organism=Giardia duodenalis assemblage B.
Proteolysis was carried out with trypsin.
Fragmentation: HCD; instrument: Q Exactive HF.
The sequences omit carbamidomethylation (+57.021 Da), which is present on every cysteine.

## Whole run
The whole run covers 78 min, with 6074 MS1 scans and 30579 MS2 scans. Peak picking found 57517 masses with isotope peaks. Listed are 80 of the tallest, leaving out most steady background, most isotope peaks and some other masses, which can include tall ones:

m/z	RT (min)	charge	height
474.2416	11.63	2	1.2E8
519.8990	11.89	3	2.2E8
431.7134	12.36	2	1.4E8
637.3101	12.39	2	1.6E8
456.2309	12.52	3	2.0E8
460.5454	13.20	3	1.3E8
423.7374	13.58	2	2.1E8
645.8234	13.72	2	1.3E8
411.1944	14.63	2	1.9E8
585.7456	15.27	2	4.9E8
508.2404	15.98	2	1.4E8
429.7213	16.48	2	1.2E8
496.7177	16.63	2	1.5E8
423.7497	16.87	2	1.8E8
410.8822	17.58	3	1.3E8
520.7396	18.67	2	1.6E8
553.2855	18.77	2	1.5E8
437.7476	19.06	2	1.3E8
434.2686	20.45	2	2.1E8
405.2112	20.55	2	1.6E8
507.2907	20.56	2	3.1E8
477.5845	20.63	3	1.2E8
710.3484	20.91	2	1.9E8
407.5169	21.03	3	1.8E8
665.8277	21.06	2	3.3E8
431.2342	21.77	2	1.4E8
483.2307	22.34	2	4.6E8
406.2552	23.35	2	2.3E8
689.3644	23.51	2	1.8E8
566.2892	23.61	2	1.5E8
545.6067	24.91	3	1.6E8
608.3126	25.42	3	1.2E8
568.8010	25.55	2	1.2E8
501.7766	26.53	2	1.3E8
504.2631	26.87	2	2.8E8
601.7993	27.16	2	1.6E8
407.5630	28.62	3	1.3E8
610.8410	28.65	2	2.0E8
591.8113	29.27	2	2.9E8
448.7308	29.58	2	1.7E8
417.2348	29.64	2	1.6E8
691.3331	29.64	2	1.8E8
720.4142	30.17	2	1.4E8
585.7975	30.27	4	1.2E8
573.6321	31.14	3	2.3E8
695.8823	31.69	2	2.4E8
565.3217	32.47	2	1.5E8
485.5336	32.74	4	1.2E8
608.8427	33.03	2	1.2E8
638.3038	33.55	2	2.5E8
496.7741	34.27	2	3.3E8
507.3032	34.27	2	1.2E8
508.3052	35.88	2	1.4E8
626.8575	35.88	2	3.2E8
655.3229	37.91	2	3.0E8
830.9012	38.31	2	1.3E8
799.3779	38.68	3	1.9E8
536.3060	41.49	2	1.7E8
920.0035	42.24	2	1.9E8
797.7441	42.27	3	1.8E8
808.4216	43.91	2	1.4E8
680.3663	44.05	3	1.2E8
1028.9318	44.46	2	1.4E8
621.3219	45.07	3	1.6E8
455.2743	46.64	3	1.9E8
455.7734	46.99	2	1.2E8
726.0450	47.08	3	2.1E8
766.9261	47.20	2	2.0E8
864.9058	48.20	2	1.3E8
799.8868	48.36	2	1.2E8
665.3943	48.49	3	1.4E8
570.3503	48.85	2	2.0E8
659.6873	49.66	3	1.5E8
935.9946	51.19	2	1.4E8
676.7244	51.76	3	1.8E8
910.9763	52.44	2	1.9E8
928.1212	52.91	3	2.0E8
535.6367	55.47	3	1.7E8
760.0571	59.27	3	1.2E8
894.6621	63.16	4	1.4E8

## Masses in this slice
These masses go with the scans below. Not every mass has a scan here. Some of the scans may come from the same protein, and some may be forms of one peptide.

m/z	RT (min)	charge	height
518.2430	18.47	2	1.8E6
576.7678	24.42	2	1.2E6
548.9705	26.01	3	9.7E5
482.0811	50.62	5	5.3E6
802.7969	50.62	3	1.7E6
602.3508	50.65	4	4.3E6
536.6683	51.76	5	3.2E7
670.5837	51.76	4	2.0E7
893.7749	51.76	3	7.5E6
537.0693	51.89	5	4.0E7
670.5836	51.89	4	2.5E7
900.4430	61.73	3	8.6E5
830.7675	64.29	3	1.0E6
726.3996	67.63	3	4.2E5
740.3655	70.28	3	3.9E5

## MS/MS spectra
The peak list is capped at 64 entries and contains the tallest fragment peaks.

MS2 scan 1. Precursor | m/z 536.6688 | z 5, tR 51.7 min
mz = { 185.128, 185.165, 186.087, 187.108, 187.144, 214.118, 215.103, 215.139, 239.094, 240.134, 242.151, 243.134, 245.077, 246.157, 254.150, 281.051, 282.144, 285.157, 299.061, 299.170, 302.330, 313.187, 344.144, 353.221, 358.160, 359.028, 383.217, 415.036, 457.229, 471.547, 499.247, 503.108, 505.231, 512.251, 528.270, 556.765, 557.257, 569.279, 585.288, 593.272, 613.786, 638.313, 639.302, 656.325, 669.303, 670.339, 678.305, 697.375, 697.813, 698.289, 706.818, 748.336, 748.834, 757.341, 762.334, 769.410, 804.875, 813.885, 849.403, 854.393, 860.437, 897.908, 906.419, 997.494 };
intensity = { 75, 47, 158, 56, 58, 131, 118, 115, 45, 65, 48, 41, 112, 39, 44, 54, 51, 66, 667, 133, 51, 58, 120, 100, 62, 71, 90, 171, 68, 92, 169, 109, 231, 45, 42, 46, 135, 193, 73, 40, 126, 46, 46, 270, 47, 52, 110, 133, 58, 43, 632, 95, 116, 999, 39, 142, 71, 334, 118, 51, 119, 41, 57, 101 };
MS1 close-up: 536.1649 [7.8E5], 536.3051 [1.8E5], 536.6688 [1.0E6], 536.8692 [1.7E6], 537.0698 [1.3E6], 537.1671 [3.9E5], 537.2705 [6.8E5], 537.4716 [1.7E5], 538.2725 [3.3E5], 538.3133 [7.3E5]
Peptide matches:
1) VDELQALVNALTGENDHYKGEHAR - high, 99%
Labelled peaks: 185.128: internal AL, 186.087: internal NA, 187.108: a2, 187.144: internal LT-28, 214.118: internal VN, 215.103: b2, 215.139: internal LT, 242.151: internal LQ, 243.134: internal EL, 245.077: internal DE, 246.157: y2, 285.157: internal VNA, 299.170: internal NAL, 313.187: internal LQA, 344.144: b3, 358.160: internal DEL, 383.217: y3, 457.229: b4, 471.547: y12^3, 499.247: y8^2, 505.231: y13^3, 556.765: y9^2, 569.279: y5, 585.288: b5, 613.786: y10^2, 638.313: b6-18, 639.302: b6-17, 656.325: b6, 669.303: y11-18^2, 678.305: y11^2, 697.375: y6, 697.813: y12-18^2, 706.818: y12^2, 748.336: y13-18^2, 748.834: y13-17^2, 757.341: y13^2, 769.410: b7, 804.875: y14-18^2, 813.885: y14^2, 849.403: y15^2, 860.437: y7, 897.908: y16-17^2, 906.419: y16^2, 997.494: y8

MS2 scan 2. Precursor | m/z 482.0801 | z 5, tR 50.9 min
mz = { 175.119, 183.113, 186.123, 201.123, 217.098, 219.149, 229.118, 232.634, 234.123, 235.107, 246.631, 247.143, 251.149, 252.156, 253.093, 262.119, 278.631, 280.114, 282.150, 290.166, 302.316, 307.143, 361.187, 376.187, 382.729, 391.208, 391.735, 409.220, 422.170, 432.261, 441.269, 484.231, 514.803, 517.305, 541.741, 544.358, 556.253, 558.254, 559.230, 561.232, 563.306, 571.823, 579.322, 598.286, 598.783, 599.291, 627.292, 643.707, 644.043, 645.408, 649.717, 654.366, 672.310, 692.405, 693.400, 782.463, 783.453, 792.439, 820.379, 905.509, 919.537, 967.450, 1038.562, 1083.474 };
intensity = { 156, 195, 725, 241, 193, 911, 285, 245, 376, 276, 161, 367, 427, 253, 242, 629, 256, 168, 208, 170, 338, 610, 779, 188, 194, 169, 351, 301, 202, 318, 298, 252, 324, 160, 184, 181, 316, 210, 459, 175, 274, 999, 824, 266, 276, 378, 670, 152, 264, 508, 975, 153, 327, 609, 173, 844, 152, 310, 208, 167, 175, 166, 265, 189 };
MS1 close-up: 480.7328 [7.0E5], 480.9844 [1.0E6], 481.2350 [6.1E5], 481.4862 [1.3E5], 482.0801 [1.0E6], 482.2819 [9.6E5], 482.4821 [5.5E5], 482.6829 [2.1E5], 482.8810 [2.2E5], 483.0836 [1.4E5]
Peptide matches:
1) VFNVPLRPDIINFVHTQLRK - high, 99%
Labelled peaks: 219.149: a2, 247.143: b2, 361.187: b3, 382.729: y6-18^2, 391.735: y6^2, 432.261: y7-18^2, 441.269: y7^2, 514.803: y8^2, 544.358: y4, 563.306: y9-17^2, 571.823: y9^2, 579.322: internal PLRPD, 645.408: y5, 649.717: y16^3, 692.405: internal PLRPDI, 782.463: y6, 1038.562: b9
Likely also present: LHSAM(ox)AVLDFFLHDCK [z=4] - 251.149: b2, 307.143: y2, 409.220: b4, 422.170: y3, 556.253: b5, 559.230: y4, 627.292: b6, 672.310: y5

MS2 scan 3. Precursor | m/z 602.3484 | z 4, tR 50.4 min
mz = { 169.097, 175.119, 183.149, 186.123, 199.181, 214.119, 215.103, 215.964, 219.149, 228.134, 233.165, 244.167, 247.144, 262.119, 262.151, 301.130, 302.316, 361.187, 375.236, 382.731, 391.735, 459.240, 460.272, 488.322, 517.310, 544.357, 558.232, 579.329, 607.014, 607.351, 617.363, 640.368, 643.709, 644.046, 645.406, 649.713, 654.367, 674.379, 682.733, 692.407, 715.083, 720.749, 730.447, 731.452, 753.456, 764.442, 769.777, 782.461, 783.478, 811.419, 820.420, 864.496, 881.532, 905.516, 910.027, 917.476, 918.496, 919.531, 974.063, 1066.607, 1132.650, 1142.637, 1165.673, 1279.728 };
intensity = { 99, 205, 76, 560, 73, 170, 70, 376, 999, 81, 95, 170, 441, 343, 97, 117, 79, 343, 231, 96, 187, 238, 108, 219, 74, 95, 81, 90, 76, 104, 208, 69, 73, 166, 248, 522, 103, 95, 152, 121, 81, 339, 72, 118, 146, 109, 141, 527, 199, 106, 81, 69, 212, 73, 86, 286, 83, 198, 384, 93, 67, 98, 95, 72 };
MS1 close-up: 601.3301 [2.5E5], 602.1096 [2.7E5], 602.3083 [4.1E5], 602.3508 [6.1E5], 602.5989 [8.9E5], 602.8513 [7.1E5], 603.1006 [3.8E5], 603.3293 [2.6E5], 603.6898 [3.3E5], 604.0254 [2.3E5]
The same neutral mass as scan 2, at another charge and at about the same time. Recurring here: scan 2's b2, b3, y4, y5, y6, y6^2 and y16^3.
Peptide matches:
1) VFNVPLRPDIINFVHTQLRK - high, 99%
Labelled peaks: 186.123: internal NV-28, 214.119: internal NV, 219.149: a2, 228.134: internal IN, 247.144: b2, 262.119: internal FN, 361.187: b3, 382.731: y6-18^2, 391.735: y6^2, 544.357: y4, 579.329: internal PLRPD, 617.363: y15^3, 645.406: y5, 649.713: y16^3, 682.733: y17^3, 692.407: internal PLRPDI, 720.749: y18^3, 764.442: y6-18, 769.777: y19^3, 782.461: y6, 864.496: y7-17, 881.532: y7, 974.063: y16^2, 1142.637: y9

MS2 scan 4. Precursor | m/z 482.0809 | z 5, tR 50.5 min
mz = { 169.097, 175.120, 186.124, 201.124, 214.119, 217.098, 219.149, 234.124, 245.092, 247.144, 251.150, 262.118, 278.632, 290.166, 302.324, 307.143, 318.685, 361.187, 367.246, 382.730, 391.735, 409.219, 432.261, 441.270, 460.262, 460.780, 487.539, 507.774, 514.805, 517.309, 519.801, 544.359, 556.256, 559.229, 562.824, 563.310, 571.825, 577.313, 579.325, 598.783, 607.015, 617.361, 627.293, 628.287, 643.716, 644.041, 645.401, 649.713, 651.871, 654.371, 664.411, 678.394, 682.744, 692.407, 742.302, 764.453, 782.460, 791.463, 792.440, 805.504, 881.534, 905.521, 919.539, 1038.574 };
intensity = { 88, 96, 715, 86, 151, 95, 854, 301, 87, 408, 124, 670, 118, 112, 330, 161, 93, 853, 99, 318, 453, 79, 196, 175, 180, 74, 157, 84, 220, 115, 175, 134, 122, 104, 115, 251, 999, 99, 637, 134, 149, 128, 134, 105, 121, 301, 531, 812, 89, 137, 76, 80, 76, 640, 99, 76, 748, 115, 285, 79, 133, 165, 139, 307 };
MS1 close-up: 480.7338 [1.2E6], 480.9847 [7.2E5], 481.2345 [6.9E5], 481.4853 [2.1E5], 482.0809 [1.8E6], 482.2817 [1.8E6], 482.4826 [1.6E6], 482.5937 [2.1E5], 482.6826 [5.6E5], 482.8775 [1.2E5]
The same neutral mass as scan 3, at another charge and at about the same time. The peaks in common include that scan's y4, y5, y6, y6^2, y7, y15^3, y16^3 and y17^3.
Peptide matches:
1) VFNVPLRPDIINFVHTQLRK - high, 99%
Labelled peaks: 186.124: internal NV-28, 214.119: internal NV, 219.149: a2, 234.124: internal FN-28, 247.144: b2, 262.118: internal FN, 361.187: b3, 367.246: internal PLR, 382.730: y6-18^2, 391.735: y6^2, 432.261: y7-18^2, 441.270: y7^2, 460.262: b4, 514.805: y8^2, 544.359: y4, 562.824: y9-18^2, 563.310: y9-17^2, 571.825: y9^2, 579.325: internal PLRPD, 617.361: y15^3, 645.401: y5, 649.713: y16^3, 682.744: y17^3, 692.407: internal PLRPDI, 764.453: y6-18, 782.460: y6, 881.534: y7, 1038.574: b9
Likely also present: LHSAM(ox)AVLDFFLHDCK [z=4] - 251.150: b2, 307.143: y2, 409.219: b4, 556.256: b5, 559.229: y4, 627.293: b6

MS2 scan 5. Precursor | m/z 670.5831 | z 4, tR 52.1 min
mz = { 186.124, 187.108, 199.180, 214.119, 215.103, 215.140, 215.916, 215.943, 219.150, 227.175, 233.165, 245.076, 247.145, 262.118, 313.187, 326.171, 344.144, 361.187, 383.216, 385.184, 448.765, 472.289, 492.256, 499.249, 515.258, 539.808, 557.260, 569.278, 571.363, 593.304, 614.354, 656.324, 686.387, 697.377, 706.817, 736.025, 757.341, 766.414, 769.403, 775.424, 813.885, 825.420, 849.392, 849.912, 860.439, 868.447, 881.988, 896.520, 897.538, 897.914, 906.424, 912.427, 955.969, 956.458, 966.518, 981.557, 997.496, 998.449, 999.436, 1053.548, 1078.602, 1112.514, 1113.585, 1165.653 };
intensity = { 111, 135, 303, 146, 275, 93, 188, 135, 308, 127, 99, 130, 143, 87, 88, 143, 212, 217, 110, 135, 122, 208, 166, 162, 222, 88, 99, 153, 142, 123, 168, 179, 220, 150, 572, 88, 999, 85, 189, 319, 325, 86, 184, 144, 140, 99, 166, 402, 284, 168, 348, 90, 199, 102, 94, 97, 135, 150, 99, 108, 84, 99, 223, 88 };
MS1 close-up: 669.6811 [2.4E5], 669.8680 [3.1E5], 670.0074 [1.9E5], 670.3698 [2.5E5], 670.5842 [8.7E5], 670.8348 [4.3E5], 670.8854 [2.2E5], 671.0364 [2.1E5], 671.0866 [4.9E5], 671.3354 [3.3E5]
Same neutral mass as scan 1, at another charge and at about the same time. The peaks in common include scan 1's y7, y8, y8^2, y12^2, y13^2, y14^2, y15^2 and y16^2.
Peptide matches:
1) VDELQALVNALTGENDHYKGEHAR - high, 99%
Labelled peaks: 186.124: internal KG, 187.108: a2, 214.119: internal VN, 215.103: b2, 215.140: internal LT, 245.076: internal DE, 313.187: internal LQA, 344.144: b3, 383.216: y3, 499.249: y8^2, 569.278: y5, 656.324: b6, 697.377: y6, 706.817: y12^2, 757.341: y13^2, 769.403: b7, 813.885: y14^2, 849.392: y15^2, 860.439: y7, 897.914: y16-17^2, 906.424: y16^2, 955.969: y17^2, 997.496: y8, 1053.548: b10, 1112.514: y9

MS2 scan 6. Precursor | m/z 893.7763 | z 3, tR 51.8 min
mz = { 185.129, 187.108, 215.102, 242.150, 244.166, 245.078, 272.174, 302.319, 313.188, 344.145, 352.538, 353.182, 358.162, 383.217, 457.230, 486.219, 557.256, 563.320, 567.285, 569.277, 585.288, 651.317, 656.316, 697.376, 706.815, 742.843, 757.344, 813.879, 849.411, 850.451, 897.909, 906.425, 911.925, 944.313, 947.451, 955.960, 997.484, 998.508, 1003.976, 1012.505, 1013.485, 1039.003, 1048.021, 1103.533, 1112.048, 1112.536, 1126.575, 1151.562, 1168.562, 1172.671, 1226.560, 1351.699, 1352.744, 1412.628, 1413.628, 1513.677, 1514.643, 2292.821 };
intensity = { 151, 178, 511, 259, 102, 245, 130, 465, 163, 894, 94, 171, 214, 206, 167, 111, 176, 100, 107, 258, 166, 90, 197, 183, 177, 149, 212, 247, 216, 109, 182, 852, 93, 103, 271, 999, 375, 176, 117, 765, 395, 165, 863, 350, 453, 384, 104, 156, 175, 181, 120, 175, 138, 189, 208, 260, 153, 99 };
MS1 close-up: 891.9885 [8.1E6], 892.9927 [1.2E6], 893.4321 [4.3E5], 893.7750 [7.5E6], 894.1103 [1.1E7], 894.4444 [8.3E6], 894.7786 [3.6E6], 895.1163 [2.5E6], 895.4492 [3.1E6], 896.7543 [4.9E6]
The same neutral mass as scan 1, in a different charge state and at about the same time. The peaks in common include that scan's y5, y6, y8, y12^2, y13^2, y14^2, y15^2 and y16^2.
Peptide matches:
1) VDELQALVNALTGENDHYKGEHAR - high, 99%
Labelled peaks: 185.129: internal AL, 187.108: a2, 215.102: b2, 242.150: internal LQ, 245.078: internal DE, 313.188: internal LQA, 344.145: b3, 358.162: internal DEL, 383.217: y3, 457.230: b4, 486.219: internal DELQ, 567.285: b5-18, 569.277: y5, 585.288: b5, 656.316: b6, 697.376: y6, 706.815: y12^2, 757.344: y13^2, 813.879: y14^2, 849.411: y15^2, 850.451: b8-18, 897.909: y16-17^2, 906.425: y16^2, 947.451: y17-17^2, 955.960: y17^2, 997.484: y8, 1003.976: y18-17^2, 1012.505: y18^2, 1039.003: y19-18^2, 1048.021: y19^2, 1103.533: y20-17^2, 1112.048: y20^2, 1112.536: y9, 1226.560: y10, 1412.628: y12, 1413.628: y12 isotope, 1513.677: y13

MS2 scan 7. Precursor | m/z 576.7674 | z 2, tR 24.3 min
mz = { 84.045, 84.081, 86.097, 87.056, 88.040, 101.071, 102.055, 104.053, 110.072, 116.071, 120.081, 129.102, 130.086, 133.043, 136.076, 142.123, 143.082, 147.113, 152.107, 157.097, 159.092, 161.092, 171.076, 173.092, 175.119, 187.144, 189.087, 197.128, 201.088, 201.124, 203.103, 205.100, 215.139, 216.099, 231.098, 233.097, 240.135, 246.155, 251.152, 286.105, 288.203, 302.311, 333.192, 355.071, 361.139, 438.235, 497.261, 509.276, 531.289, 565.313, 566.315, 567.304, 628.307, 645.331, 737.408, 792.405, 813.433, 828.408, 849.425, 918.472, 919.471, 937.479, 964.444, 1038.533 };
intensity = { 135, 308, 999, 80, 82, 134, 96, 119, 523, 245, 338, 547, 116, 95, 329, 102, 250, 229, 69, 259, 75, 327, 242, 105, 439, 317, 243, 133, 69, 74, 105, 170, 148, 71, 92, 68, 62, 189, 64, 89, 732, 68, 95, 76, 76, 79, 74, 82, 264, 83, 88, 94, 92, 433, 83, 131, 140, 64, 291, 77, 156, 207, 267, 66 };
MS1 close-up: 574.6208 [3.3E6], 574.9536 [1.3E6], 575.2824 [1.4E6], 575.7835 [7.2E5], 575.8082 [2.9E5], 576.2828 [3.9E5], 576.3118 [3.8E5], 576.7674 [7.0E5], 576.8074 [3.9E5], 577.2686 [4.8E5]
Peptide matches:
1) STDGFNGADLR - high, 99%
Source protein: 26S protease regulatory subunit 7/ ATP-dependent (QR46_2182, A0A132NVZ2)
Labelled peaks: 86.097: imm. L/I, 87.056: imm. N, 88.040: imm. D, 120.081: imm. F, 161.092: a2, 171.076: b2-18, 175.119: y1, 189.087: b2, 286.105: b3-18, 288.203: y2, 361.139: b4, 531.289: y5, 628.307: y6-17, 645.331: y6, 792.405: y7, 849.425: y8, 964.444: y9

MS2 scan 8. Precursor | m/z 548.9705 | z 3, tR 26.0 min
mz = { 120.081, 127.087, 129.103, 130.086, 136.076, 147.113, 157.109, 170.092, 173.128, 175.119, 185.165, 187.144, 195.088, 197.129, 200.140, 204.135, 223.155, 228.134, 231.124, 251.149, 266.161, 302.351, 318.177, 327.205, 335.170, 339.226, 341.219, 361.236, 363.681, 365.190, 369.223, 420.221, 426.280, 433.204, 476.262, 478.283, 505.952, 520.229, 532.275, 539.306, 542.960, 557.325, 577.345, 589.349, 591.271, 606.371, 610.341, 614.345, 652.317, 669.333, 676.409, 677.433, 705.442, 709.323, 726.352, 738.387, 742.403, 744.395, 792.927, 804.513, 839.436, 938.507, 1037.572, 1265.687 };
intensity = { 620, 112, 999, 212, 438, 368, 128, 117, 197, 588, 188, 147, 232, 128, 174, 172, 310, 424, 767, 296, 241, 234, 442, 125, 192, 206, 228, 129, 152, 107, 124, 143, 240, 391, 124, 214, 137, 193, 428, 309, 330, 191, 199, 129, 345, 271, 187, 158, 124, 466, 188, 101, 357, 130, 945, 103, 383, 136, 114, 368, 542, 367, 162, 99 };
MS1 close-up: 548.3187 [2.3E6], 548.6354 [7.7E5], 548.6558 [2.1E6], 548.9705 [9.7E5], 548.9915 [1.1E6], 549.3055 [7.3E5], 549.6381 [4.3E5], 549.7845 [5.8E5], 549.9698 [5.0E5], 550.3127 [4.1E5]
Peptide matches:
1) RGIVMGQFQAPQRR with an M+1 precursor - fairly high, 90%
Labelled peaks: 120.081: imm. F, 157.109: y1-18, 175.119: y1, 426.280: b4, 539.306: b5-18, 542.960: p-17^3, 557.325: b5, 610.341: y5-17, 614.345: b6, 742.403: b7, 744.395: y13^2

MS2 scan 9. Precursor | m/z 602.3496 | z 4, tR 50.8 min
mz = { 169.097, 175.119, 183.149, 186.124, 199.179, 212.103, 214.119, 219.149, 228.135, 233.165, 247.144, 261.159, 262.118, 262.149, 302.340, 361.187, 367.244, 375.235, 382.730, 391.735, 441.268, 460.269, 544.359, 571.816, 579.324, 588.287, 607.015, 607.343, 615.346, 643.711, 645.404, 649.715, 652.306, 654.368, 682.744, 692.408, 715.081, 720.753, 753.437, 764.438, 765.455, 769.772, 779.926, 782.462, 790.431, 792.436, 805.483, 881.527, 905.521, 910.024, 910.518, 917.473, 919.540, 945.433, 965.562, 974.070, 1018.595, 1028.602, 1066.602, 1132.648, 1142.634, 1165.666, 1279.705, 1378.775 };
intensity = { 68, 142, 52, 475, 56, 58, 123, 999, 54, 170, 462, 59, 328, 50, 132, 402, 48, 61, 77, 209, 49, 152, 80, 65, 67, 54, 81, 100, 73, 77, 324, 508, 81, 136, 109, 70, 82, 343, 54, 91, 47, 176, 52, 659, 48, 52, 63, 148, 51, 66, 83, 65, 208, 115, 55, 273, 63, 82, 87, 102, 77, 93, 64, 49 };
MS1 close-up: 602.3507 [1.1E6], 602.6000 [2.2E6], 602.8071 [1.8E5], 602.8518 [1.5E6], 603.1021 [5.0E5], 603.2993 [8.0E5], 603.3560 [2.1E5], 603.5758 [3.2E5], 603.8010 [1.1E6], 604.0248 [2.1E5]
The same neutral mass as scan 4, at another charge and at about the same time. Shared peaks include that scan's y5, y6, y6^2, y7, y7^2, y9^2, y16^3 and y17^3.
Peptide matches:
1) VFNVPLRPDIINFVHTQLRK - high, 99%
Labelled peaks: 186.124: internal NV-28, 214.119: internal NV, 219.149: a2, 228.135: internal IN, 247.144: b2, 262.118: internal FN, 361.187: b3, 367.244: internal PLR, 382.730: y6-18^2, 391.735: y6^2, 441.268: y7^2, 544.359: y4, 571.816: y9^2, 579.324: internal PLRPD, 645.404: y5, 649.715: y16^3, 682.744: y17^3, 692.408: internal PLRPDI, 720.753: y18^3, 769.772: y19^3, 782.462: y6, 881.527: y7, 905.521: b8-18, 965.562: y16-17^2, 974.070: y16^2, 1028.602: y8, 1142.634: y9, 1378.775: b12

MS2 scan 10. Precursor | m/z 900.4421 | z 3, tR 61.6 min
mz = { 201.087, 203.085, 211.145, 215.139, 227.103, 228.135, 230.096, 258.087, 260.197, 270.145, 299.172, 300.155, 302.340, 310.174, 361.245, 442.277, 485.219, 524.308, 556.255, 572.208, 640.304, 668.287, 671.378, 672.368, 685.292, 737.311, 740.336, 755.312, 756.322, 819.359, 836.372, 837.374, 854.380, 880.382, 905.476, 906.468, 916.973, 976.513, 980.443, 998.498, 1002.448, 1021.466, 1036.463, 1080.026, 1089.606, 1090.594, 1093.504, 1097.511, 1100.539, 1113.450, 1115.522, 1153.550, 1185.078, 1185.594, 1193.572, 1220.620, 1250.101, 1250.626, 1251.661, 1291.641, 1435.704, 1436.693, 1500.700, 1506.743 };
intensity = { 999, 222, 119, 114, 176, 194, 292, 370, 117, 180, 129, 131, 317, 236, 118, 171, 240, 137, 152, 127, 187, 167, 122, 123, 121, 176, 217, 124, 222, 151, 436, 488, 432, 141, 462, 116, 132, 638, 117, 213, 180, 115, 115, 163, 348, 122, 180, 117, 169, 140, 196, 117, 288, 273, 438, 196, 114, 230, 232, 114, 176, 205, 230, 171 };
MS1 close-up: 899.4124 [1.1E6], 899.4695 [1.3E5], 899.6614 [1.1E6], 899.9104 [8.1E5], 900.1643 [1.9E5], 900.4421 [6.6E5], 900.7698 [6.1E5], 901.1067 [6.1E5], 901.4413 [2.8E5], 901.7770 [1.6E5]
Peptide matches:
1) AELGEAEQDHLTNAMLASFFTLYK - fairly high, 90%
Labelled peaks: 201.087: b2, 300.155: internal ELG, 310.174: y2, 524.308: y4, 671.378: y5, 740.336: b14^2, 905.476: y7, 976.513: y8, 1089.606: y9, 1100.539: y19^2, 1185.078: y21-17^2, 1193.572: y21^2, 1220.620: y10, 1250.101: y22^2, 1506.743: y13

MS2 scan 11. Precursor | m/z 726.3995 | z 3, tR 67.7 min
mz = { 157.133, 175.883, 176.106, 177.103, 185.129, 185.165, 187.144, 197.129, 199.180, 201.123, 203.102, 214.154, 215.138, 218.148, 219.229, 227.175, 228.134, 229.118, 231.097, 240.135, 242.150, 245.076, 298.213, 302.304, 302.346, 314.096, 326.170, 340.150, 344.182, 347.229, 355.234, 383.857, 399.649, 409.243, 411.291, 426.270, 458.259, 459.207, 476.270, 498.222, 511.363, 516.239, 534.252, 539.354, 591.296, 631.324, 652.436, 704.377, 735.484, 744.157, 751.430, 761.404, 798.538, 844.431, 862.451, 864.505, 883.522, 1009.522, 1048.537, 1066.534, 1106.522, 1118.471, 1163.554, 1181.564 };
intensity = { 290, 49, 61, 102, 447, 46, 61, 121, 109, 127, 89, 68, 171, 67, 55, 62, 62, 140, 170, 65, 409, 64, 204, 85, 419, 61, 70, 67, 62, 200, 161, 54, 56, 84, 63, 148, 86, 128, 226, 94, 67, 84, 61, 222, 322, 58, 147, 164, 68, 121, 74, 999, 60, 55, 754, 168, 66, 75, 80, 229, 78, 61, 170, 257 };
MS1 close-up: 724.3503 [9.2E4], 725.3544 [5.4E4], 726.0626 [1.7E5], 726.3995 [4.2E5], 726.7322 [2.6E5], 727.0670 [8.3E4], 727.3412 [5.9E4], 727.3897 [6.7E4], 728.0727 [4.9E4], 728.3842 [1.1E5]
Peptide matches:
1) ALLQLLTEIDGFTGLDESIK with an M+1 precursor - high, 99%
Source protein: 26S protease regulatory subunit 7/ ATP-dependent (QR46_2182, A0A132NVZ2)
Labelled peaks: 157.133: a2, 185.129: b2, 187.144: internal LT-28, 197.129: internal LT-18, 199.180: internal LL-28, 201.123: internal SI, 203.102: internal TE-28, 214.154: internal LQ-28, 215.138: internal LT, 227.175: internal LL, 229.118: internal ID, 231.097: internal TE, 242.150: internal LQ, 245.076: internal DE, 298.213: b3, 344.182: y6-17^2, 347.229: y3, 355.234: internal LLQ, 409.243: b4-17, 426.270: b4, 458.259: y4-18, 459.207: internal TEID, 476.270: y4, 511.363: a5, 539.354: b5, 591.296: y5, 652.436: b6, 704.377: y6, 735.484: b7-18, 761.404: y7, 844.431: y8-18, 862.451: y8, 864.505: b8-18, 1009.522: y9, 1048.537: y10-18, 1066.534: y10, 1163.554: y11-18, 1181.564: y11

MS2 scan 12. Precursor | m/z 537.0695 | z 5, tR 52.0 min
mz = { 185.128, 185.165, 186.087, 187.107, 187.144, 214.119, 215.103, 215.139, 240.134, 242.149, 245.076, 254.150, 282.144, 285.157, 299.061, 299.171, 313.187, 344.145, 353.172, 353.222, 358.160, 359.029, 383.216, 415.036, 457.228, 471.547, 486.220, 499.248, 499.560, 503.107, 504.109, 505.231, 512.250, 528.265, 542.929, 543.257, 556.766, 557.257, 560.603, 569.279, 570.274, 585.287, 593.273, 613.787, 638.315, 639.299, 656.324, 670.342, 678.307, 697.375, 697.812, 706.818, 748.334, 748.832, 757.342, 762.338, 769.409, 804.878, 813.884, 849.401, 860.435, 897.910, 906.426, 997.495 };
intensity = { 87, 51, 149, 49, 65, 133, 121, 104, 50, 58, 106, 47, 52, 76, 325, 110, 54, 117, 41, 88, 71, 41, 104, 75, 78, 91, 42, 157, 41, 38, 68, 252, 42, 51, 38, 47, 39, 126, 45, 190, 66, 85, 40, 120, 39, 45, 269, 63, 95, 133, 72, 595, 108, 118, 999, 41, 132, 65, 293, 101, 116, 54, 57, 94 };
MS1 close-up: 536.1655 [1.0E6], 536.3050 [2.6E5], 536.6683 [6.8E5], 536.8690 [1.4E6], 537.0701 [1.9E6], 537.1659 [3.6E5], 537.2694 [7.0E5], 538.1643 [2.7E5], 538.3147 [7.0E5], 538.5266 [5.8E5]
Peptide matches:
1) VDELQALVNALTGENDHYKGEHAR with an M+2 precursor - high, 99%
Labelled peaks: 185.128: internal AL, 186.087: internal NA, 187.107: a2, 187.144: internal LT-28, 214.119: internal VN, 215.103: b2, 215.139: internal LT, 242.149: internal LQ, 245.076: internal DE, 285.157: internal VNA, 299.171: internal NAL, 313.187: internal LQA, 344.145: b3, 358.160: internal DEL, 383.216: y3, 457.228: b4, 471.547: y12^3, 486.220: internal DELQ, 499.248: y8^2, 505.231: y13^3, 542.929: y14^3, 556.766: y9^2, 569.279: y5, 585.287: b5, 613.787: y10^2, 638.315: b6-18, 639.299: b6-17, 656.324: b6, 678.307: y11^2, 697.375: y6, 697.812: y12-18^2, 706.818: y12^2, 748.334: y13-18^2, 748.832: y13-17^2, 757.342: y13^2, 769.409: b7, 804.878: y14-18^2, 813.884: y14^2, 849.401: y15^2, 860.435: y7, 897.910: y16-17^2, 906.426: y16^2, 997.495: y8

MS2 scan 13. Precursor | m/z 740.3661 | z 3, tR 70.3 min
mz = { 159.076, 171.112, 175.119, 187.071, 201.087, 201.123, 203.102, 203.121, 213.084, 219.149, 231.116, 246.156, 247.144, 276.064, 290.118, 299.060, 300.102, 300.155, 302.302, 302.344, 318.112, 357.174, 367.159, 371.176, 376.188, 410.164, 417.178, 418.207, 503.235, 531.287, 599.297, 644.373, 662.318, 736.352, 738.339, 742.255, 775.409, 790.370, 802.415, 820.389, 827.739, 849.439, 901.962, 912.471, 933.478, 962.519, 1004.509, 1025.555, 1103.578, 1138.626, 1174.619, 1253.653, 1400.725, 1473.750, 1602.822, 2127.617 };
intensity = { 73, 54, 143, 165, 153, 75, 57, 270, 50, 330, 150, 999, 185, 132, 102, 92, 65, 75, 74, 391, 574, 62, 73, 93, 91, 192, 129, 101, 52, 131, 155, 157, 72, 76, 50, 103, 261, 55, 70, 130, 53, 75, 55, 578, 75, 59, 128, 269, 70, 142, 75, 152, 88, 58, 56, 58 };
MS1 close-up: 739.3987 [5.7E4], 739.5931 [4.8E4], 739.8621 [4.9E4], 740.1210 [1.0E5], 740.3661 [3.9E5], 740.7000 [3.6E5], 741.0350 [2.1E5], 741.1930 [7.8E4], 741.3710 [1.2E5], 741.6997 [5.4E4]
Peptide matches:
1) ADMVAETTFDLLHMLLGDAR - high, 99%
Labelled peaks: 159.076: a2, 171.112: internal VA, 175.119: y1, 187.071: b2, 201.087: internal AE, 203.102: internal TT, 203.121: internal MV-28, 231.116: internal MV, 246.156: y2, 290.118: a3, 300.102: b3-18, 300.155: internal VAE, 318.112: b3, 357.174: internal LGDA, 376.188: internal FDL, 417.178: b4, 418.207: y4, 531.287: y5, 644.373: y6, 775.409: y7, 901.962: y16^2, 912.471: y8, 1025.555: y9, 1138.626: y10, 1253.653: y11, 1400.725: y12, 1602.822: y14

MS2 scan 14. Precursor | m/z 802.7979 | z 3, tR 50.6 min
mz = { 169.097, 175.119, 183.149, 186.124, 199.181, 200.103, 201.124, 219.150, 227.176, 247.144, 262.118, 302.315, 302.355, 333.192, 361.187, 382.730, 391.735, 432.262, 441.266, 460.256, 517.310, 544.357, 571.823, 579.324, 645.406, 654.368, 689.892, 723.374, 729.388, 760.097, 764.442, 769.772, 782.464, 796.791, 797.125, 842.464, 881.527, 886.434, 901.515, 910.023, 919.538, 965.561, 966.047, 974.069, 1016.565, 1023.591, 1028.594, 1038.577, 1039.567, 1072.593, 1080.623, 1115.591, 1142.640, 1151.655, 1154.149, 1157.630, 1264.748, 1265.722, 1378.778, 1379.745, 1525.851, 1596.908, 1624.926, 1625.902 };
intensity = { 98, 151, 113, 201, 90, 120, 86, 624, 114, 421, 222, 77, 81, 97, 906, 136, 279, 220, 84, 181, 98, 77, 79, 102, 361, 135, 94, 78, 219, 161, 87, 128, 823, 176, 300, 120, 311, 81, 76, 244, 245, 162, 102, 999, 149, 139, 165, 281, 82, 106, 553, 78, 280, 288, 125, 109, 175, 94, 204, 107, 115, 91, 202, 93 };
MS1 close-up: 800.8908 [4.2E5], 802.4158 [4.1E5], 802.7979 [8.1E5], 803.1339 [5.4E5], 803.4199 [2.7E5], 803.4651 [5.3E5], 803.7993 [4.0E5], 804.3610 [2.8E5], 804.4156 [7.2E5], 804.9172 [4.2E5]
Same neutral mass as scan 9, at another charge and at about the same time. Shared peaks include scan 9's y6^2, y7, y7^2, y8, y9, y9^2, y16^2 and y19^3.
Peptide matches:
1) VFNVPLRPDIINFVHTQLRK - high, 99%
Labelled peaks: 199.181: internal II-28, 219.150: a2, 227.176: internal II, 247.144: b2, 262.118: internal FN, 333.192: a3, 361.187: b3, 382.730: y6-18^2, 391.735: y6^2, 432.262: y7-18^2, 441.266: y7^2, 460.256: b4, 544.357: y4, 571.823: y9^2, 579.324: internal PLRPD, 645.406: y5, 689.892: b12^2, 764.442: y6-18, 769.772: y19^3, 782.464: y6, 796.791: p-18^3, 797.125: p-17^3, 881.527: y7, 965.561: y16-17^2, 974.069: y16^2, 1023.591: y17^2, 1028.594: y8, 1038.577: b9, 1080.623: y18^2, 1142.640: y9, 1151.655: b10, 1154.149: y19^2, 1264.748: b11, 1378.778: b12, 1525.851: b13, 1624.926: b14

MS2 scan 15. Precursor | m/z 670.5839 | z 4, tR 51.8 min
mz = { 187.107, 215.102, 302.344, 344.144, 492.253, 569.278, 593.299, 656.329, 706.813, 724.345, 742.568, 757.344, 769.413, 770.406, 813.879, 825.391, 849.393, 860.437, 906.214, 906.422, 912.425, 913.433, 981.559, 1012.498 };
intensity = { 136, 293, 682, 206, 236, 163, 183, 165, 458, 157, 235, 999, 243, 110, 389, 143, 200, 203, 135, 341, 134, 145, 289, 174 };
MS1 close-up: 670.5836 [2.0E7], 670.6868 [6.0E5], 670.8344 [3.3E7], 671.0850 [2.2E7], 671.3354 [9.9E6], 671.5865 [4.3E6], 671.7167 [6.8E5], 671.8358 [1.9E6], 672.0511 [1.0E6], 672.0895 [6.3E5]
The same neutral mass as scan 6, in a different charge state and at about the same time. Recurring here: scan 6's b6, y5, y12^2, y13^2, y14^2, y15^2, y16^2 and y18^2.
Peptide matches:
1) VDELQALVNALTGENDHYKGEHAR - fairly high, 90%
Labelled peaks: 187.107: a2, 215.102: b2, 344.144: b3, 569.278: y5, 656.329: b6, 706.813: y12^2, 757.344: y13^2, 769.413: b7, 813.879: y14^2, 849.393: y15^2, 860.437: y7, 906.422: y16^2, 1012.498: y18^2

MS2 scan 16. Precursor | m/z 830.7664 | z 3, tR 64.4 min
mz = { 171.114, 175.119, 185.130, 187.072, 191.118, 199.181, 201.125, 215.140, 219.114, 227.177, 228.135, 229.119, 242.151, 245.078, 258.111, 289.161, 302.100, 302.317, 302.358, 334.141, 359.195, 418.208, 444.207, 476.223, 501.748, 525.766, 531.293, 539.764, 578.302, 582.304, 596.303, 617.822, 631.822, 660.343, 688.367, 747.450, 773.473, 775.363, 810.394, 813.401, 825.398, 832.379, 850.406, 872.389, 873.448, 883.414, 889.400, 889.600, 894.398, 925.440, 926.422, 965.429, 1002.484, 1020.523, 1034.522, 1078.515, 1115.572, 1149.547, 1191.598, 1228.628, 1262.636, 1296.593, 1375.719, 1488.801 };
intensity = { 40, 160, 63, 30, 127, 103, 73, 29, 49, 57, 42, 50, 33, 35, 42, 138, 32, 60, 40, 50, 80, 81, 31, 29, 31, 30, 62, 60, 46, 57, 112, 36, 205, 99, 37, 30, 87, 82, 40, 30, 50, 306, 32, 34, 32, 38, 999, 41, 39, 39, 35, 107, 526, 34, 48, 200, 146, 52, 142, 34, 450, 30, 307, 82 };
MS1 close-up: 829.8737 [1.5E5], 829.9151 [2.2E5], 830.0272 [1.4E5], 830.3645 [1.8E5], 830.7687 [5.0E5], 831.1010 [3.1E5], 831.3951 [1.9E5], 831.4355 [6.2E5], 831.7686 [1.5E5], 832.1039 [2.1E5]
Peptide matches:
1) DIDEGVAGHALLALIIGGDEIENR - high, 99%
Labelled peaks: 171.114: internal VA, 175.119: y1, 185.130: internal AL, 187.072: internal EG, 199.181: internal LL-28, 201.125: a2, 227.177: internal LL, 228.135: internal GVA, 229.119: b2, 245.078: internal DE, 289.161: y2, 302.100: internal DEG, 418.208: y3, 501.748: y9^2, 531.293: y4, 539.764: b11^2, 596.303: b12^2, 631.822: b13^2, 688.367: b14^2, 775.363: y6, 832.379: y7, 889.400: y8, 894.398: b9, 965.429: b10, 1002.484: y9, 1078.515: b11, 1115.572: y10, 1191.598: b12, 1262.636: b13, 1375.719: b14, 1488.801: b15

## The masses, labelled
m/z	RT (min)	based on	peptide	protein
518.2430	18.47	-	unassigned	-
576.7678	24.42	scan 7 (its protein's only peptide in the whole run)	STDGFNGADLR	26S protease regulatory subunit 7/ ATP-dependent (A0A132NVZ2) (rests on one peptide)
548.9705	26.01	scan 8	RGIVMGQFQAPQRR with an M+1 precursor	-
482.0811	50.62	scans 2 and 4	VFNVPLRPDIINFVHTQLRK	-
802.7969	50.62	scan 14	VFNVPLRPDIINFVHTQLRK	-
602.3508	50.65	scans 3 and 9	VFNVPLRPDIINFVHTQLRK	-
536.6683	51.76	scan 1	VDELQALVNALTGENDHYKGEHAR	-
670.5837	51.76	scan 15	VDELQALVNALTGENDHYKGEHAR	-
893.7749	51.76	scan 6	VDELQALVNALTGENDHYKGEHAR	-
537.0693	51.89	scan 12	VDELQALVNALTGENDHYKGEHAR with an M+2 precursor	-
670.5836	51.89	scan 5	VDELQALVNALTGENDHYKGEHAR	-
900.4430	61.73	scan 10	AELGEAEQDHLTNAMLASFFTLYK	-
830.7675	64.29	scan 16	DIDEGVAGHALLALIIGGDEIENR	-
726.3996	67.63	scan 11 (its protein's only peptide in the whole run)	ALLQLLTEIDGFTGLDESIK with an M+1 precursor	26S protease regulatory subunit 7/ ATP-dependent (A0A132NVZ2) (rests on one peptide)
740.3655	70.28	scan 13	ADMVAETTFDLLHMLLGDAR	-

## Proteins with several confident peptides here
- Scans 7 and 11: 2 peptides of 26S protease regulatory subunit 7/ ATP-dependent (QR46_2182, A0A132NVZ2). These scans cover residues 297-316 and 376-386 of its 437 residues.